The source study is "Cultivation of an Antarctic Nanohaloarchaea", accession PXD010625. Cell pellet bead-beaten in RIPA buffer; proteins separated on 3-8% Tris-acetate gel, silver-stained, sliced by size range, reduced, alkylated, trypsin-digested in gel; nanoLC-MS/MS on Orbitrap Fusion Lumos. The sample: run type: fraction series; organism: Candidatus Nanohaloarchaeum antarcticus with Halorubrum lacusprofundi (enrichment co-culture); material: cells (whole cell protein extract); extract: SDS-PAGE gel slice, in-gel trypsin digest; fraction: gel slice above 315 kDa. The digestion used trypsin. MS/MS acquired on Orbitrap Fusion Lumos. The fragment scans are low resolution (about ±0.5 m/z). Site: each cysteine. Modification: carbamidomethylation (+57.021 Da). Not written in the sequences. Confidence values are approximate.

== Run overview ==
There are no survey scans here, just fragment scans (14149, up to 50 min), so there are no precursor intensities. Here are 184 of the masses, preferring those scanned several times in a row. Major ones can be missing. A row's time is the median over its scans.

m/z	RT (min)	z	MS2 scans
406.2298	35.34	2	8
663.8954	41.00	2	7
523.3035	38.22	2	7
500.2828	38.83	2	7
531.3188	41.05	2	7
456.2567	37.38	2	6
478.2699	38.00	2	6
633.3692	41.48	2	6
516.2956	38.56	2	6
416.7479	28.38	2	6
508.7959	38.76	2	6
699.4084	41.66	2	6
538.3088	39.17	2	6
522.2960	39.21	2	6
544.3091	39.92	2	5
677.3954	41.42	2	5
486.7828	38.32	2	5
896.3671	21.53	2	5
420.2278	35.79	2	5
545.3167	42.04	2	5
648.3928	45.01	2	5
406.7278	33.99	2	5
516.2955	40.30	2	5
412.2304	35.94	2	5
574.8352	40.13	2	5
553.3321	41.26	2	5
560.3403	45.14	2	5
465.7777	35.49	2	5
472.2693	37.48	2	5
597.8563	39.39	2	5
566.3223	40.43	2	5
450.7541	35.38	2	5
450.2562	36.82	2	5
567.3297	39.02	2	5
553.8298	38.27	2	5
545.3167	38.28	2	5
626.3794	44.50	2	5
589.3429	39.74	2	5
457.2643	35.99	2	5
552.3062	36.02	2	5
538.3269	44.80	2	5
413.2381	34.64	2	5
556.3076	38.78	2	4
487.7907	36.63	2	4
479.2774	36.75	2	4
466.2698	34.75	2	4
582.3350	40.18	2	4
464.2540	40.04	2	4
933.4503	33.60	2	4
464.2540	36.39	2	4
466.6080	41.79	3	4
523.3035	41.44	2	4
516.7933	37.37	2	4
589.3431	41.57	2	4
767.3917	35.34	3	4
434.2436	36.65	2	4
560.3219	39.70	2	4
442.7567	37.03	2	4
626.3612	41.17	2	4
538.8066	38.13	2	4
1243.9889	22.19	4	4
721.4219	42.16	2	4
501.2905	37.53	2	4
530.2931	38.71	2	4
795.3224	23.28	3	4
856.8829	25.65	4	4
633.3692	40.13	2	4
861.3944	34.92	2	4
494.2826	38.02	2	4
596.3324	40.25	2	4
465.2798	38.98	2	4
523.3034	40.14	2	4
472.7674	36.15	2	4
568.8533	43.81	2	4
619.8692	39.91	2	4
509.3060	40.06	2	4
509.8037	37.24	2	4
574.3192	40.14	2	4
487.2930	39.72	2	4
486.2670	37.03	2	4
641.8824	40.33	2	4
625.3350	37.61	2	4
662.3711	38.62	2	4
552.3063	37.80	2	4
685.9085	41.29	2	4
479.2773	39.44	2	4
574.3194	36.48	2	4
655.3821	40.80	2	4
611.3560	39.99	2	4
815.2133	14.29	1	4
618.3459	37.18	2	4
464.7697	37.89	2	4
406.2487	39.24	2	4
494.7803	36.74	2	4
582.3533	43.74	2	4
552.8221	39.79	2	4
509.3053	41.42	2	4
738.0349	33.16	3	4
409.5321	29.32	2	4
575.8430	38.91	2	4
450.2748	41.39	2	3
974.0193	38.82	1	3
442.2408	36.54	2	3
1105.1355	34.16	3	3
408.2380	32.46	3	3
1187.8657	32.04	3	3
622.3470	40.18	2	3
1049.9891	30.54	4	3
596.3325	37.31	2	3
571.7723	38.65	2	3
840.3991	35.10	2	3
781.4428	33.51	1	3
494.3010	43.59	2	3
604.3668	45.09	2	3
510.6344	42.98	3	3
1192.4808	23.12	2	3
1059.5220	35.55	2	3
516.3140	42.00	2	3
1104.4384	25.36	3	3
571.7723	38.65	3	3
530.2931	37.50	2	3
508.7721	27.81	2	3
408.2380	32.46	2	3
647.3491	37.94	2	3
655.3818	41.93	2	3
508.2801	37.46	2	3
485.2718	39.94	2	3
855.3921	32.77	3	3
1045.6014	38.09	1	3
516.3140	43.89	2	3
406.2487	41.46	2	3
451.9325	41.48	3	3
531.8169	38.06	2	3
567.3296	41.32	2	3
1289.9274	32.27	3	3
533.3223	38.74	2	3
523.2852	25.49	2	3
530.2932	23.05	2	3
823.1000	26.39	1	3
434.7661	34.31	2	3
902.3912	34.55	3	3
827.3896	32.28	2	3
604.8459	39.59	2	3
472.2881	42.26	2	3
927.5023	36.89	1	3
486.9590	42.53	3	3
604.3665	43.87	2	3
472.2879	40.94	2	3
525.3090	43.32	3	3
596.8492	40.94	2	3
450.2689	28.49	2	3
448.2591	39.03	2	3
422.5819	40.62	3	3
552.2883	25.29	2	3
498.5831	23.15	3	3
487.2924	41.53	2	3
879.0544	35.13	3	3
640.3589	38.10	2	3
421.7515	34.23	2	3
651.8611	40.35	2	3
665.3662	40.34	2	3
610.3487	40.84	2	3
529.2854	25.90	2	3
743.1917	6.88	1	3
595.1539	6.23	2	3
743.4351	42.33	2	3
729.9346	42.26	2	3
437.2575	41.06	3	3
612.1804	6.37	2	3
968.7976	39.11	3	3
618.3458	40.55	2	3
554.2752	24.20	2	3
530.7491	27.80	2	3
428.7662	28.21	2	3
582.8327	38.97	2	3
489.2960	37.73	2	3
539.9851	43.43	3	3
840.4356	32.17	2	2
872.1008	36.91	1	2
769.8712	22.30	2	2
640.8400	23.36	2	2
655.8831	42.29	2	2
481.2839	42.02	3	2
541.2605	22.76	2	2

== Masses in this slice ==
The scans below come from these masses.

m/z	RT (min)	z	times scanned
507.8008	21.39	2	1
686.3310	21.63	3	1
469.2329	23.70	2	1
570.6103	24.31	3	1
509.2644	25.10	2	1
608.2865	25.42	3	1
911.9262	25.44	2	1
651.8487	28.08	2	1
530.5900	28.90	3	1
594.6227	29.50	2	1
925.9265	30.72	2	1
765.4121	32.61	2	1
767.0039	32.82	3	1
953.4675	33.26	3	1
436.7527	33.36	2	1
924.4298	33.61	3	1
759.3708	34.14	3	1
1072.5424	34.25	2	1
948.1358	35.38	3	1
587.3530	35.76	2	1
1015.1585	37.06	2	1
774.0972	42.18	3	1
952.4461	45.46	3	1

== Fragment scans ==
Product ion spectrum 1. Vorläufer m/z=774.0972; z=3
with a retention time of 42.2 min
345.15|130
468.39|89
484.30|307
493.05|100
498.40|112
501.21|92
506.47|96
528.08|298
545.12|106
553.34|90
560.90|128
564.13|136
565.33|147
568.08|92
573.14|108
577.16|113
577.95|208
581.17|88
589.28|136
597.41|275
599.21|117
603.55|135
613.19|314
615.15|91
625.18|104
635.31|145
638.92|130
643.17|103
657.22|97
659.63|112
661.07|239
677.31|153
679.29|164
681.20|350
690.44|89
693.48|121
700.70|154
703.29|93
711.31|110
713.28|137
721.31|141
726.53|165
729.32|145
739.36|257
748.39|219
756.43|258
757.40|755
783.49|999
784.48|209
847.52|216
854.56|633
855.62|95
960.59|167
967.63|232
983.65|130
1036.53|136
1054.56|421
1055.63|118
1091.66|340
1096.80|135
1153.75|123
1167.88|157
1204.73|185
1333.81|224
Interpretation: LVVQTTDPEAVAELAGELPVLR, 99%
Peak identities: {"484.30": "y4", "597.41": "y5", "613.19": "b12++", "677.31": "b13++", "726.53": "y6", "757.40": "b7", "783.49": "y7", "784.48": "y7 M+1", "854.56": "y8", "855.62": "y8 M+1", "967.63": "y9", "983.65": "b9", "1036.53": "b10-H2O", "1054.56": "b10 or y20++", "1096.80": "y10", "1153.75": "b11"}

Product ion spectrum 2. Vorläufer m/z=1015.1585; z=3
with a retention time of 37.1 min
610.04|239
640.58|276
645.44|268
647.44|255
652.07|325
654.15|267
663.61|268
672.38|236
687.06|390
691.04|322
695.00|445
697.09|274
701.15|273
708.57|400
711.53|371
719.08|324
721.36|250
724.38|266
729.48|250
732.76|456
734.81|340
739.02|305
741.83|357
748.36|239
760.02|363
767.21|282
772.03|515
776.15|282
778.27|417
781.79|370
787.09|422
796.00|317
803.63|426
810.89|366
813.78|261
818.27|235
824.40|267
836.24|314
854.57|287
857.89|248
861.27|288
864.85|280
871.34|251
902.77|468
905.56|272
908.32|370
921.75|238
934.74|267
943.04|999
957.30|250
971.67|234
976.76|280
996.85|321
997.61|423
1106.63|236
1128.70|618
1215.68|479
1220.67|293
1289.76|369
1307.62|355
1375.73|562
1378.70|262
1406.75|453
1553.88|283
Interpretation: NFEGRSGIEDDSVFLCSPEVATAAAITGK picked at isotope +2, 90%
Peak identities: {"732.76": "y8", "748.36": "b7", "803.63": "y9", "902.77": "y10", "976.76": "y28+++", "1128.70": "y12", "1215.68": "y13", "1220.67": "b11", "1307.62": "b12", "1375.73": "y14", "1378.70": "a13", "1406.75": "b13", "1553.88": "b14"}

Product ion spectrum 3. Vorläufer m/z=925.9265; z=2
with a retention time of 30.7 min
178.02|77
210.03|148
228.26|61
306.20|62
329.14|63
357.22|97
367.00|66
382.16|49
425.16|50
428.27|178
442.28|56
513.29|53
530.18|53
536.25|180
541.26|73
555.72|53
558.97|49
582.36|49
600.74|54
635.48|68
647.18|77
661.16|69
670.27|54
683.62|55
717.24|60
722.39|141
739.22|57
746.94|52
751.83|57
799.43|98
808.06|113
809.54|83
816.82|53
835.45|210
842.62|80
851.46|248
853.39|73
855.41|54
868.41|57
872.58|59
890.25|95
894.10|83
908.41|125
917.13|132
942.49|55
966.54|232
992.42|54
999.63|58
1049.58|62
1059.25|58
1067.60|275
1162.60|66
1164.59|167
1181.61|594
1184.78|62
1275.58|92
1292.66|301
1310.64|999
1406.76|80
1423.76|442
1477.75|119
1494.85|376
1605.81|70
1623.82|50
Interpretation: AGVEALENTDESVTEMR, 99%
Peak identities: {"228.26": "b3", "306.20": "y2", "357.22": "b4", "428.27": "b5", "513.29": "a6", "536.25": "y4", "541.26": "b6", "582.36": "y10-H2O++", "635.48": "y5", "722.39": "y6", "851.46": "y7", "868.41": "b9-NH3", "917.13": "prec-H2O++", "966.54": "y8", "1049.58": "y9-H2O", "1067.60": "y9", "1164.59": "y10-NH3", "1181.61": "y10", "1292.66": "y11-H2O", "1310.64": "y11", "1406.76": "y12-NH3", "1423.76": "y12", "1477.75": "y13-NH3", "1494.85": "y13", "1605.81": "y14-H2O", "1623.82": "y14"}

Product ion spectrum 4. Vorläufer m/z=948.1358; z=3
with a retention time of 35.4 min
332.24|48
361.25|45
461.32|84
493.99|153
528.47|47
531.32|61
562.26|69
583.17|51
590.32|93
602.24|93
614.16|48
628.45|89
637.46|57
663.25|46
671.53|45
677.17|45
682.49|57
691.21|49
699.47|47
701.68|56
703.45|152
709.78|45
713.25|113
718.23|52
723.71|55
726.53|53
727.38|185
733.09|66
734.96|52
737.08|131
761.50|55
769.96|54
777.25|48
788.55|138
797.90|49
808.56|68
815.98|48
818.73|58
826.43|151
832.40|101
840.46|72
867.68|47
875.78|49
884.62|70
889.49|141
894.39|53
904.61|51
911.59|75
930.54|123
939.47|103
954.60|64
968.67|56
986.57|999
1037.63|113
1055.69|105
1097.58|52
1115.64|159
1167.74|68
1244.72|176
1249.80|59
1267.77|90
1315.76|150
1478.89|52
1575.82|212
Interpretation: LVPEVGMNVVGATPYAEEPGETAAVEGR, 99%
Peak identities: {"361.25": "y3", "493.99": "y10++", "531.32": "y5", "602.24": "y6", "703.45": "y7", "726.53": "b7", "788.55": "y15++", "832.40": "y8", "840.46": "b8", "889.49": "y9", "911.59": "a9", "939.47": "b9", "986.57": "y10", "1097.58": "y11-H2O", "1115.64": "y11", "1244.72": "y12", "1249.80": "b13-H2O", "1267.77": "b13", "1315.76": "y13 or y26++", "1478.89": "y14", "1575.82": "y15"}

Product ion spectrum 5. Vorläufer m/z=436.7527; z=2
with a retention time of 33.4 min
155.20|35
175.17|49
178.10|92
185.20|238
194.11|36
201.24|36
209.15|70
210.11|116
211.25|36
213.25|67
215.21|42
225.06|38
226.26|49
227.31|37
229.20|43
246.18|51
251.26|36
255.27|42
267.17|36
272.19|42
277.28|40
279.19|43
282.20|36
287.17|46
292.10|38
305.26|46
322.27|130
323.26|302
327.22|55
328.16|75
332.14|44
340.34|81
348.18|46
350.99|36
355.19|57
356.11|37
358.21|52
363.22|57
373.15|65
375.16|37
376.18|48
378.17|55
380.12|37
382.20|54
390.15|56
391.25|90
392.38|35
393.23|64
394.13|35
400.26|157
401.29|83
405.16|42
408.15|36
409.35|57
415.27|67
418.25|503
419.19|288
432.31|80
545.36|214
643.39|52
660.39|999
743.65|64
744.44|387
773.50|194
Interpretation: VIDIWAR, 99%
Peak identities: {"175.17": "y1", "185.20": "a2", "213.25": "b2", "229.20": "y2-NH3", "246.18": "y2", "328.16": "b3", "415.27": "y3-NH3", "432.31": "y3", "545.36": "y4", "643.39": "y5-NH3", "660.39": "y5", "773.50": "y6"}

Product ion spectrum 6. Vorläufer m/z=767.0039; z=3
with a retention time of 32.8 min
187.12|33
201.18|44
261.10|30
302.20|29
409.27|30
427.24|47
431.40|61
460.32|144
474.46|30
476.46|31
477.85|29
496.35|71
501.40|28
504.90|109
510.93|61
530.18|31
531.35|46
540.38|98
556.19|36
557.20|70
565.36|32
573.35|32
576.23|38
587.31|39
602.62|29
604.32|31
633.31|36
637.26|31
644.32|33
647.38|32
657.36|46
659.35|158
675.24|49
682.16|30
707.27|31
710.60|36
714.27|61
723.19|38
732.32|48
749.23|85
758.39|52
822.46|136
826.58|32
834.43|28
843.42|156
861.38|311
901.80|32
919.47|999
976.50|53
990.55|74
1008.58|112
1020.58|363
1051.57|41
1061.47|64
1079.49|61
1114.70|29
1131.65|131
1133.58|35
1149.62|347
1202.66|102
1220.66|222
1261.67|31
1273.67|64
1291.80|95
Interpretation: QVDTCAGEFAAETPYYYSAR, 99%
Peak identities: {"427.24": "b4-NH3", "460.32": "y7++", "496.35": "y4", "504.90": "b9++", "510.93": "y8++", "531.35": "b10-H2O++", "540.38": "b10++", "587.31": "b5-NH3", "604.32": "b5", "647.38": "a6", "657.36": "b6-H2O", "659.35": "y5", "732.32": "b7", "822.46": "y6", "843.42": "b8-H2O", "861.38": "b8", "919.47": "y7", "990.55": "b9-H2O", "1008.58": "b9", "1020.58": "y8", "1079.49": "b10", "1131.65": "y9-H2O", "1133.58": "b11-NH3", "1149.62": "y9", "1202.66": "y10-H2O", "1220.66": "y10", "1273.67": "y11-H2O", "1291.80": "y11"}

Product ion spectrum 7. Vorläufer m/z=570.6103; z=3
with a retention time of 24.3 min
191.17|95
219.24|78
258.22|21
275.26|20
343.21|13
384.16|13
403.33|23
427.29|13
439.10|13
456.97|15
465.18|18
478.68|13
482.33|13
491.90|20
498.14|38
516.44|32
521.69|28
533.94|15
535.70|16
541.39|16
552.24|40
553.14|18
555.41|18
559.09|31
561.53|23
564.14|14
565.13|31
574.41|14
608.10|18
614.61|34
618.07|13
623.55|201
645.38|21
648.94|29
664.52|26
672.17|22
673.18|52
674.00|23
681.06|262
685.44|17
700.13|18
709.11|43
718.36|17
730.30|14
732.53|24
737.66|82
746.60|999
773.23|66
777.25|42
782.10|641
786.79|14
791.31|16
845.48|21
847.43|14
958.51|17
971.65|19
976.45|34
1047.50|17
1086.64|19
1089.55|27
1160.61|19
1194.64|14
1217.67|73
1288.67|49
Interpretation: FAMDEREGEEIKQK, 99%
Peak identities: {"191.17": "a2", "219.24": "b2", "258.22": "y2-NH3", "403.33": "y3", "516.44": "y4", "521.69": "y13+++", "559.09": "y9++", "623.55": "y10++", "645.38": "y5", "681.06": "y11++", "737.66": "y12-H2O++", "746.60": "y12++", "782.10": "y13++"}

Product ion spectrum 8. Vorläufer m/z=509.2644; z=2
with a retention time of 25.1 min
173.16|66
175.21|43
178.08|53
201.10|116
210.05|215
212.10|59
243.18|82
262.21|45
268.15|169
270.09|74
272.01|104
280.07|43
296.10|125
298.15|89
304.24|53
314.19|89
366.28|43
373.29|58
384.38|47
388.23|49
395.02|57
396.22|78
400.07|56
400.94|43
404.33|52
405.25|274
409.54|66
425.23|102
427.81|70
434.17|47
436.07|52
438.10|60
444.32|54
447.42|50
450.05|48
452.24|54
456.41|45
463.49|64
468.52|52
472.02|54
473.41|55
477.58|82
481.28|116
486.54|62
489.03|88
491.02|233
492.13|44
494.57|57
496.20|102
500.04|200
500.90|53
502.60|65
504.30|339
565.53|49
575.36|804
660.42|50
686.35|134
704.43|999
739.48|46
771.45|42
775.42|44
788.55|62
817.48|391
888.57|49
Interpretation: EAIEAVTER, 98%
Peak identities: {"173.16": "a2", "175.21": "y1", "201.10": "b2", "296.10": "b3-H2O", "304.24": "y2", "314.19": "b3", "388.23": "y3-NH3", "405.25": "y3", "425.23": "b4-H2O", "496.20": "b5-H2O", "504.30": "y4", "575.36": "y5", "686.35": "y6-H2O", "704.43": "y6", "817.48": "y7", "888.57": "y8"}

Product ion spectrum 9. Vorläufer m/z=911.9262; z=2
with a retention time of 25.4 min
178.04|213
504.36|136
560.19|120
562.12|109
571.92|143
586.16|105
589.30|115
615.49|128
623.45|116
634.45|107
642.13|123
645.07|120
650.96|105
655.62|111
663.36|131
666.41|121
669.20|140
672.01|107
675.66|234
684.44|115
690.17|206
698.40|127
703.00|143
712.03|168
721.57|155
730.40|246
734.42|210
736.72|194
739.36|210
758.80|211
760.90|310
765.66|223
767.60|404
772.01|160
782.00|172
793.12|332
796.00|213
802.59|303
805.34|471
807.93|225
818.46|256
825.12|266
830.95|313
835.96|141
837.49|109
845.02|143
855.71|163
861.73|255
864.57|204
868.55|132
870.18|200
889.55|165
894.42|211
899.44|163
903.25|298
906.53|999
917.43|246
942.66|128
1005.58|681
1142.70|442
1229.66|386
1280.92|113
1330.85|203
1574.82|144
Interpretation: TFDETSHVTATETVER, 99%
Peak identities: {"504.36": "y4", "571.92": "y10++", "615.49": "y11++", "663.36": "b6-H2O", "721.57": "y13-H2O++", "730.40": "y13++", "734.42": "y6", "805.34": "y7", "818.46": "b7", "825.12": "b15++", "861.73": "y15++", "899.44": "b8-H2O", "903.25": "prec-H2O++", "906.53": "y8", "917.43": "b8", "1005.58": "y9", "1142.70": "y10", "1229.66": "y11", "1330.85": "y12", "1574.82": "y14"}

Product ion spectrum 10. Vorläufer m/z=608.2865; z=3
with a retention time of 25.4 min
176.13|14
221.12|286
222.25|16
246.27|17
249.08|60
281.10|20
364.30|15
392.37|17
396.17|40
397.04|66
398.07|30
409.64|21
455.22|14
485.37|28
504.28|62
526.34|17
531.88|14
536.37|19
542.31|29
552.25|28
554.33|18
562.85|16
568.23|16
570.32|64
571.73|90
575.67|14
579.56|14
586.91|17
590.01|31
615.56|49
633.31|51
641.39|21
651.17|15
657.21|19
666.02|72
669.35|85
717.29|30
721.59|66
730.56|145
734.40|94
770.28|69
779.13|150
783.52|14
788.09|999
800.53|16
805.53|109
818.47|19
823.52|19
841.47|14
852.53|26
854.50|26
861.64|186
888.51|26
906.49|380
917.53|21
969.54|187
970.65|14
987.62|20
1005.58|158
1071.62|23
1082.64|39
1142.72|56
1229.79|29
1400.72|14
The same neutral mass as scan 9, in a different charge state and at about the same time. Shared peaks include scan 9's y8, y9, y10, y10++, y11, y11++, y13++ and y15++.
Interpretation: TFDETSHVTATETVER, 99%
Peak identities: {"221.12": "a2", "249.08": "b2", "409.64": "b7++", "504.28": "y4", "571.73": "y10++", "615.56": "y11++", "633.31": "y5", "666.02": "y12++", "717.29": "y6-NH3", "730.56": "y13++", "734.40": "y6", "779.13": "y14-H2O++", "788.09": "y14++", "805.53": "y7", "852.53": "y15-H2O++", "861.64": "y15++", "888.51": "y8-H2O", "906.49": "y8", "917.53": "b8", "987.62": "y9-H2O", "1005.58": "y9", "1142.72": "y10", "1229.79": "y11"}

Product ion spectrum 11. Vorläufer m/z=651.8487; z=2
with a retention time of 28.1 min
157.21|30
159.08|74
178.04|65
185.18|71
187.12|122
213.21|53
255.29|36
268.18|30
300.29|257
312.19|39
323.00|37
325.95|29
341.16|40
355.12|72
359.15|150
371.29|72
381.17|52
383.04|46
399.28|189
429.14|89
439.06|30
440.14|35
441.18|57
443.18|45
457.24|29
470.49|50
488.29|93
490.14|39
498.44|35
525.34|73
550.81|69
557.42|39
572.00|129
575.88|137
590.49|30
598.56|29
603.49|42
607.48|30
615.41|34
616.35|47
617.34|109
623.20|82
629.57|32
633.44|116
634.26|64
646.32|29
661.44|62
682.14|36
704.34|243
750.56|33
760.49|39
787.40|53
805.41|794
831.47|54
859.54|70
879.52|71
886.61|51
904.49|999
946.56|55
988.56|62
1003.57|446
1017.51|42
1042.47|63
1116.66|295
Interpretation: SVLVVTSEEPSR, 99%
Peak identities: {"157.21": "y1-H2O", "159.08": "a2", "187.12": "b2", "300.29": "b3", "341.16": "y3-H2O", "359.15": "y3", "371.29": "a4", "399.28": "b4", "488.29": "y4", "498.44": "b5", "617.34": "y5", "704.34": "y6", "787.40": "y7-H2O", "805.41": "y7", "904.49": "y8", "1003.57": "y9", "1116.66": "y10"}

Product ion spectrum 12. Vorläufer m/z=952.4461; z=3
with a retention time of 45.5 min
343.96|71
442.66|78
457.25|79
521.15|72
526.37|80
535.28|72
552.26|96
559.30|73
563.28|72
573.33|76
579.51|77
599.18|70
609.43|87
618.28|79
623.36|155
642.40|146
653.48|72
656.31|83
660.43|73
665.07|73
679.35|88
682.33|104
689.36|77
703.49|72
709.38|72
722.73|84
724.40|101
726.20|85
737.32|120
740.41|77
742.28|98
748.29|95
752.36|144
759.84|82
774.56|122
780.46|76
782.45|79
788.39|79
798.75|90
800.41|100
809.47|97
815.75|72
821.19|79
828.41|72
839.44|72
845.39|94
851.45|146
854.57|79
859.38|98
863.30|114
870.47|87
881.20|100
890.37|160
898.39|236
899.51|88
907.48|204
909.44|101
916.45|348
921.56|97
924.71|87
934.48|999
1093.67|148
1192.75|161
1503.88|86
Interpretation: no peptide assigned

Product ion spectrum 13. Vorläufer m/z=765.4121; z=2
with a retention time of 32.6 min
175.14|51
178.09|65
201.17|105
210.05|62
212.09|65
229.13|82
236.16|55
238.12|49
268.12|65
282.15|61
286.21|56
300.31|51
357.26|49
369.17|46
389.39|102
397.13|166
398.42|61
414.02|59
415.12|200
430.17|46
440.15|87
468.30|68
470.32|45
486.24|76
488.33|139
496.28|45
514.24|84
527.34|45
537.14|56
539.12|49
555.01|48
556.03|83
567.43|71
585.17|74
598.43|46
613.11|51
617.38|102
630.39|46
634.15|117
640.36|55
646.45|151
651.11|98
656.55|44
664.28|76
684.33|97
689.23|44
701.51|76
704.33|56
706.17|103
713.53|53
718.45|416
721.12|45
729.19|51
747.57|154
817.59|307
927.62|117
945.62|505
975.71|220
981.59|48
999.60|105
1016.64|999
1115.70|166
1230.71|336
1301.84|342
Interpretation: EVADVAQVTEVTIR, 99%
Peak identities: {"175.14": "y1", "201.17": "a2", "212.09": "b2-NH3", "229.13": "b2", "282.15": "b3-H2O", "300.31": "b3", "389.39": "y3", "397.13": "b4-H2O", "415.12": "b4", "470.32": "y4-H2O", "486.24": "a5", "488.33": "y4", "496.28": "b5-H2O", "514.24": "b5", "567.43": "b6-H2O", "617.38": "y5", "713.53": "b7", "718.45": "y6", "817.59": "y7", "927.62": "y8-H2O", "945.62": "y8", "999.60": "y9-NH3", "1016.64": "y9", "1115.70": "y10", "1230.71": "y11", "1301.84": "y12"}

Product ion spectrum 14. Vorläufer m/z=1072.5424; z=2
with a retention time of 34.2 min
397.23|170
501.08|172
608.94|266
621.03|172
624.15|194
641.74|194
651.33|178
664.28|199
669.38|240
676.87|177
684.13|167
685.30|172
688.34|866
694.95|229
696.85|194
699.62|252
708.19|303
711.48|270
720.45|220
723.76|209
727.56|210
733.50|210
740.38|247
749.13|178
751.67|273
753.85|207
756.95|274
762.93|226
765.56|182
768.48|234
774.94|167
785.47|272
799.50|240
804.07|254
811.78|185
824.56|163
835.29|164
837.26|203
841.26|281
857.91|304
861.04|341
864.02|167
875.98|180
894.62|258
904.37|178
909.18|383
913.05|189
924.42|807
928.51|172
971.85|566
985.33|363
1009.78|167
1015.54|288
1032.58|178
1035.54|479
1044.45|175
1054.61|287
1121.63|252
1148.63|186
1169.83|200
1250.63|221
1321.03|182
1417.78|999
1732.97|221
Interpretation: VVLVNSNPATIMTDPETADR picked at isotope +1, 70%
Peak identities: {"688.34": "y6", "785.47": "y7-H2O", "894.62": "b9", "904.37": "y8", "1035.54": "y9", "1148.63": "y10", "1417.78": "y13", "1732.97": "y16"}

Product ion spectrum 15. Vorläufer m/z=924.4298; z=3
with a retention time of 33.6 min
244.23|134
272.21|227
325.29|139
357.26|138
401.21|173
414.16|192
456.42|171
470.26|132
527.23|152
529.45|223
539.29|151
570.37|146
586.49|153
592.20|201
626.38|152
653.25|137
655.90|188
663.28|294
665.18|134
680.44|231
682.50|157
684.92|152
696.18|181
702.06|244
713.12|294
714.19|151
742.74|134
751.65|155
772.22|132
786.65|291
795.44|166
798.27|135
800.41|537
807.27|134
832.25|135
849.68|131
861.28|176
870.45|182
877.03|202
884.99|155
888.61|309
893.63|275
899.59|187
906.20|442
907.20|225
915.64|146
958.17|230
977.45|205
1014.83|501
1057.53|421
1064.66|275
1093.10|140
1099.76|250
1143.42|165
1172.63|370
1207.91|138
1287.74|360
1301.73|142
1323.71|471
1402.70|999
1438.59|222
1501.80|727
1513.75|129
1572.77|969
Interpretation: AATNESAVLENVAVDDDGTVHFDEPR, 99%
Peak identities: {"244.23": "b3", "272.21": "y2", "401.21": "y3", "470.26": "b5-NH3", "529.45": "y9++", "663.28": "y5", "702.06": "y12++", "751.65": "y13++", "800.41": "y6", "893.63": "y16++", "899.59": "y7", "958.17": "y17++", "1014.83": "y18++", "1057.53": "y9", "1099.76": "y20++", "1143.42": "y21++", "1172.63": "y10", "1207.91": "y22++", "1287.74": "y11", "1402.70": "y12", "1501.80": "y13", "1572.77": "y14"}

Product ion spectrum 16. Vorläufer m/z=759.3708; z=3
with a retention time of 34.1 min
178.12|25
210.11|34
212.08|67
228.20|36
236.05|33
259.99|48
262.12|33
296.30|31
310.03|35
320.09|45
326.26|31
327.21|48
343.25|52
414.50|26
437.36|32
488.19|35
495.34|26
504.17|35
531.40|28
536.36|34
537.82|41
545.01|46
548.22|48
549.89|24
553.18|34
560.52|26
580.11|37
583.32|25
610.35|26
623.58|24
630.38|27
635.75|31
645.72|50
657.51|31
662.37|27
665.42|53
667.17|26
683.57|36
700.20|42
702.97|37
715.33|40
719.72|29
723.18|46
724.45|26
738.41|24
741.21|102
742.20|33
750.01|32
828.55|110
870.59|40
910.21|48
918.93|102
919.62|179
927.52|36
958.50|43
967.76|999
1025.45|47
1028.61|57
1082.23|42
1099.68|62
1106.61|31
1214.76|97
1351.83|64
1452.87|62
Interpretation: LNDPPTWTHDATVYEVYVR, 99%
Peak identities: {"228.20": "b2", "326.26": "b3-NH3", "343.25": "b3", "437.36": "y3", "536.36": "y4", "665.42": "y5", "828.55": "y6", "870.59": "y14++", "918.93": "y15++", "927.52": "y7", "967.76": "y16++", "1028.61": "y8", "1082.23": "y18++", "1099.68": "y9", "1214.76": "y10", "1351.83": "y11", "1452.87": "y12"}

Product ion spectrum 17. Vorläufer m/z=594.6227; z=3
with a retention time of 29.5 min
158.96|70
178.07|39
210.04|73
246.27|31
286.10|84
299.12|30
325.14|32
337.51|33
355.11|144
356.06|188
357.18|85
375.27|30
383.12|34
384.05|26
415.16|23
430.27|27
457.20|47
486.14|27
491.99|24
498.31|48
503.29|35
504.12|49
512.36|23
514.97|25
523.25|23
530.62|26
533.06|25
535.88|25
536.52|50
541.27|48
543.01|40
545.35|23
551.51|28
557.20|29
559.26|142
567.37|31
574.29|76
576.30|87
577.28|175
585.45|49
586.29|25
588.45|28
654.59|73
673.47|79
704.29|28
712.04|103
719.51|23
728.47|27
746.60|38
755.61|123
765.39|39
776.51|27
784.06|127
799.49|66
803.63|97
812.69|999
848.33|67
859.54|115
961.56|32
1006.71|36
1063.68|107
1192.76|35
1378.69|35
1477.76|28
Interpretation: AGGSSDDEGFSVVAKEVK, 99%
Peak identities: {"246.27": "y2", "375.27": "y3", "457.20": "b6-H2O", "503.29": "y4", "574.29": "y5", "654.59": "y12++", "673.47": "y6", "704.29": "b15++", "712.04": "y13++", "755.61": "y14++", "859.54": "y8", "1006.71": "y9", "1063.68": "y10", "1192.76": "y11"}

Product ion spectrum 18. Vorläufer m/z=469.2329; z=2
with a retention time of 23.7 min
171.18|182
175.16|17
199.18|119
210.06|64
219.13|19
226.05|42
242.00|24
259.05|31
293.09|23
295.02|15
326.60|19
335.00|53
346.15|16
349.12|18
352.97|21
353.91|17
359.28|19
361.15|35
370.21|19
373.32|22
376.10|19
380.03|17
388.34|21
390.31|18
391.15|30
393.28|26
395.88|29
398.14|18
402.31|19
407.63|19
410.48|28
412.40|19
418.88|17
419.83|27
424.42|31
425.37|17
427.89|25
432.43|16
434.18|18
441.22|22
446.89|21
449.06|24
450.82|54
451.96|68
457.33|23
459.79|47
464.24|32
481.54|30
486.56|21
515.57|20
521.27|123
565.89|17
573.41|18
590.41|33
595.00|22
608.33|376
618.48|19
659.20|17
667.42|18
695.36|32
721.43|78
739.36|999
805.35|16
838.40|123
Interpretation: VVMSGGTMR, 99%
Peak identities: {"171.18": "a2", "199.18": "b2", "419.83": "y8++", "464.24": "y4", "521.27": "y5", "608.33": "y6", "721.43": "y7-H2O", "739.36": "y7", "838.40": "y8"}

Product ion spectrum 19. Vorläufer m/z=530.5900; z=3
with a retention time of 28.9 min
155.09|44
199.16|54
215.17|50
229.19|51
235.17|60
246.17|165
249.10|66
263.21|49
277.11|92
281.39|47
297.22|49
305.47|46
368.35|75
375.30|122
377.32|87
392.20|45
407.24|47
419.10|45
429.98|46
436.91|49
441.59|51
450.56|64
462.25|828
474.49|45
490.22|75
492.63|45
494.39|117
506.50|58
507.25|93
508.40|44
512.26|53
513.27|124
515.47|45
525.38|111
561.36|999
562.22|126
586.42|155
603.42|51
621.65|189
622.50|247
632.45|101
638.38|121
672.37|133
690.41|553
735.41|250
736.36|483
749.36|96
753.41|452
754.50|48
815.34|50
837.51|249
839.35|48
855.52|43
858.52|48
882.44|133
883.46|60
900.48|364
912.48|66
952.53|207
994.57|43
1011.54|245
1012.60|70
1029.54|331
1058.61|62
Interpretation: QHGTTLDFEVSEAR, 99%
Peak identities: {"229.19": "y2-NH3", "246.17": "y2", "263.21": "b5++", "281.39": "y5++", "375.30": "y3", "377.32": "b7++", "407.24": "b4-NH3", "462.25": "y4", "507.25": "b5-H2O", "515.47": "b9++", "525.38": "b5", "561.36": "y5", "562.22": "y5 M+1", "638.38": "b6", "672.37": "y6-H2O", "690.41": "y6", "735.41": "b7-H2O", "753.41": "b7", "754.50": "b7 M+1", "837.51": "y7", "882.44": "b8-H2O", "900.48": "b8", "952.53": "y8", "1011.54": "b9-H2O", "1012.60": "b9-H2O M+1", "1029.54": "b9"}

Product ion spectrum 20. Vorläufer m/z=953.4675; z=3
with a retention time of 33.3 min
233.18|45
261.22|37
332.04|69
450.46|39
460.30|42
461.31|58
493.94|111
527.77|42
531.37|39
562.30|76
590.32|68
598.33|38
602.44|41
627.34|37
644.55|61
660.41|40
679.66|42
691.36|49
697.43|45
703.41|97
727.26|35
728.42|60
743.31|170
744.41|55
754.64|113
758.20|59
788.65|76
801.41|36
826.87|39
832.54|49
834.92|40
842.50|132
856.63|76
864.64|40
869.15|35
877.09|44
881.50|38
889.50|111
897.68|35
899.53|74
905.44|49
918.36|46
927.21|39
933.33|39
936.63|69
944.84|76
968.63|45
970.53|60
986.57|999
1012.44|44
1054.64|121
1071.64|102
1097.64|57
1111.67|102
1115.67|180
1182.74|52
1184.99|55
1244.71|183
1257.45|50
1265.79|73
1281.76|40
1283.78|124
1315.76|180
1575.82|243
Against scan 4, this peptide measures about 16.00 Da heavier. Shared peaks include that scan's y8, y9, y10, y10++, y11, y12, y15 and y15++. Moved by the same mass: that scan's b8 to 856.63, b13 to 1283.78.
Interpretation: LVPEVGM[Oxidation]NVVGATPYAEEPGETAAVEGR, 99%
Peak identities: {"460.30": "y4", "493.94": "y10++", "531.37": "y5", "602.44": "y6", "703.41": "y7", "788.65": "y15++", "832.54": "y8", "856.63": "b8", "889.50": "y9", "968.63": "y10-H2O", "986.57": "y10", "1054.64": "b10", "1097.64": "y11-H2O", "1111.67": "b11", "1115.67": "y11", "1182.74": "b12", "1244.71": "y12", "1265.79": "b13-H2O", "1283.78": "b13", "1315.76": "y13", "1575.82": "y15"}

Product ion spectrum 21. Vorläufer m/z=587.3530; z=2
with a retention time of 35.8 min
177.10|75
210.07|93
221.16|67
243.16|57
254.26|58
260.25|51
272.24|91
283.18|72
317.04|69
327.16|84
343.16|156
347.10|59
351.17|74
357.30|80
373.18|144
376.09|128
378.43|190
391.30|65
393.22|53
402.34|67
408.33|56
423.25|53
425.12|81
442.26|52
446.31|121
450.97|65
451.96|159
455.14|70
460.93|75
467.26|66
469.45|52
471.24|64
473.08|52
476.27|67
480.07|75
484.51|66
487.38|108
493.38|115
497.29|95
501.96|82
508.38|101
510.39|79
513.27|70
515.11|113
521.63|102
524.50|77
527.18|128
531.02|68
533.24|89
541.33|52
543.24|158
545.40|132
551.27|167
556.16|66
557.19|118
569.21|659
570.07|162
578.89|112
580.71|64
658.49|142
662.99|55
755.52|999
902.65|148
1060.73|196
Interpretation: IGTFPLVVTAR, 99%
Peak identities: {"254.26": "b3-H2O", "272.24": "b3", "378.43": "y7++", "391.30": "a4", "446.31": "y4", "451.96": "y8++", "493.38": "y9-H2O++", "531.02": "y10++", "545.40": "y5", "658.49": "y6", "755.52": "y7", "902.65": "y8", "1060.73": "y10"}

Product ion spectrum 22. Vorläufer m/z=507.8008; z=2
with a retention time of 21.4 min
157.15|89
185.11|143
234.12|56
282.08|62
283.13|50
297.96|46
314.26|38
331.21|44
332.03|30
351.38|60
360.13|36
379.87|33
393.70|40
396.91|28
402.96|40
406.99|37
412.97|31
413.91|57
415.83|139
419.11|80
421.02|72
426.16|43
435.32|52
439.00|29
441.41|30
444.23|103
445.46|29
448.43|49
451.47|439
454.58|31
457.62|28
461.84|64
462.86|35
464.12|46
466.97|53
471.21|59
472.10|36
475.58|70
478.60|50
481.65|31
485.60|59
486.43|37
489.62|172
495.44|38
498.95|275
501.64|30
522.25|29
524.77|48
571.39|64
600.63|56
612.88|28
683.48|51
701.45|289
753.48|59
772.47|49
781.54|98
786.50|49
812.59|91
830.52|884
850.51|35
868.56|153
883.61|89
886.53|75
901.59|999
Interpretation: IAETRPLSK, 99%
Peak identities: {"157.15": "a2", "185.11": "b2", "234.12": "y2", "314.26": "b3", "415.83": "y7++", "444.23": "y4", "451.47": "y8++", "498.95": "prec-H2O++", "571.39": "b5", "683.48": "y6-H2O", "701.45": "y6", "753.48": "a7", "781.54": "b7", "812.59": "y7-H2O", "830.52": "y7", "850.51": "b8-H2O", "868.56": "b8", "883.61": "y8-H2O", "901.59": "y8"}

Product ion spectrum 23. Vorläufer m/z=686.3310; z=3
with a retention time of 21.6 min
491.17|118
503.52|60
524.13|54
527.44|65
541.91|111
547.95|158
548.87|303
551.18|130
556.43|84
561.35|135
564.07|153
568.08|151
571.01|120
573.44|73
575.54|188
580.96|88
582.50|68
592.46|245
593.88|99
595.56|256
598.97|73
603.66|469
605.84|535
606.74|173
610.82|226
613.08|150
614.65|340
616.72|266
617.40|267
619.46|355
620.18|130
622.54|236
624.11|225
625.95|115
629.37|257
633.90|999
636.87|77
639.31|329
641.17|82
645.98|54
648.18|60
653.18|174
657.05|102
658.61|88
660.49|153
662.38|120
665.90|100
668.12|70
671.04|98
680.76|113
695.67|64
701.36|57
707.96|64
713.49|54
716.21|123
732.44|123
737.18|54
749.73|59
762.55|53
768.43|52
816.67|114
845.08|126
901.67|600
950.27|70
Interpretation: unknown

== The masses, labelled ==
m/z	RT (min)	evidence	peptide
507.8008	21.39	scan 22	IAETRPLSK
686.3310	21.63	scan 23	not assigned
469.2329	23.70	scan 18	VVMSGGTMR
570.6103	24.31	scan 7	FAMDEREGEEIKQK
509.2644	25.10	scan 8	EAIEAVTER
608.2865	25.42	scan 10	TFDETSHVTATETVER
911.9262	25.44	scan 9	TFDETSHVTATETVER
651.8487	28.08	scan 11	SVLVVTSEEPSR
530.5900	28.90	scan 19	QHGTTLDFEVSEAR
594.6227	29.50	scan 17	AGGSSDDEGFSVVAKEVK
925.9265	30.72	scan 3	AGVEALENTDESVTEMR
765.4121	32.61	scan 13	EVADVAQVTEVTIR
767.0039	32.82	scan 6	QVDTCAGEFAAETPYYYSAR
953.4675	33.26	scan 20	LVPEVGM[Oxidation]NVVGATPYAEEPGETAAVEGR
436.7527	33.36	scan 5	VIDIWAR
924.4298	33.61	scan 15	AATNESAVLENVAVDDDGTVHFDEPR
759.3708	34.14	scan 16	LNDPPTWTHDATVYEVYVR
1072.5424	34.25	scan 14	VVLVNSNPATIMTDPETADR picked at isotope +1 (uncertain)
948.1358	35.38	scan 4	LVPEVGMNVVGATPYAEEPGETAAVEGR
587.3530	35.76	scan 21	IGTFPLVVTAR
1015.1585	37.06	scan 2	NFEGRSGIEDDSVFLCSPEVATAAAITGK picked at isotope +2
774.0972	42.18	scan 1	LVVQTTDPEAVAELAGELPVLR
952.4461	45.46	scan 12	not assigned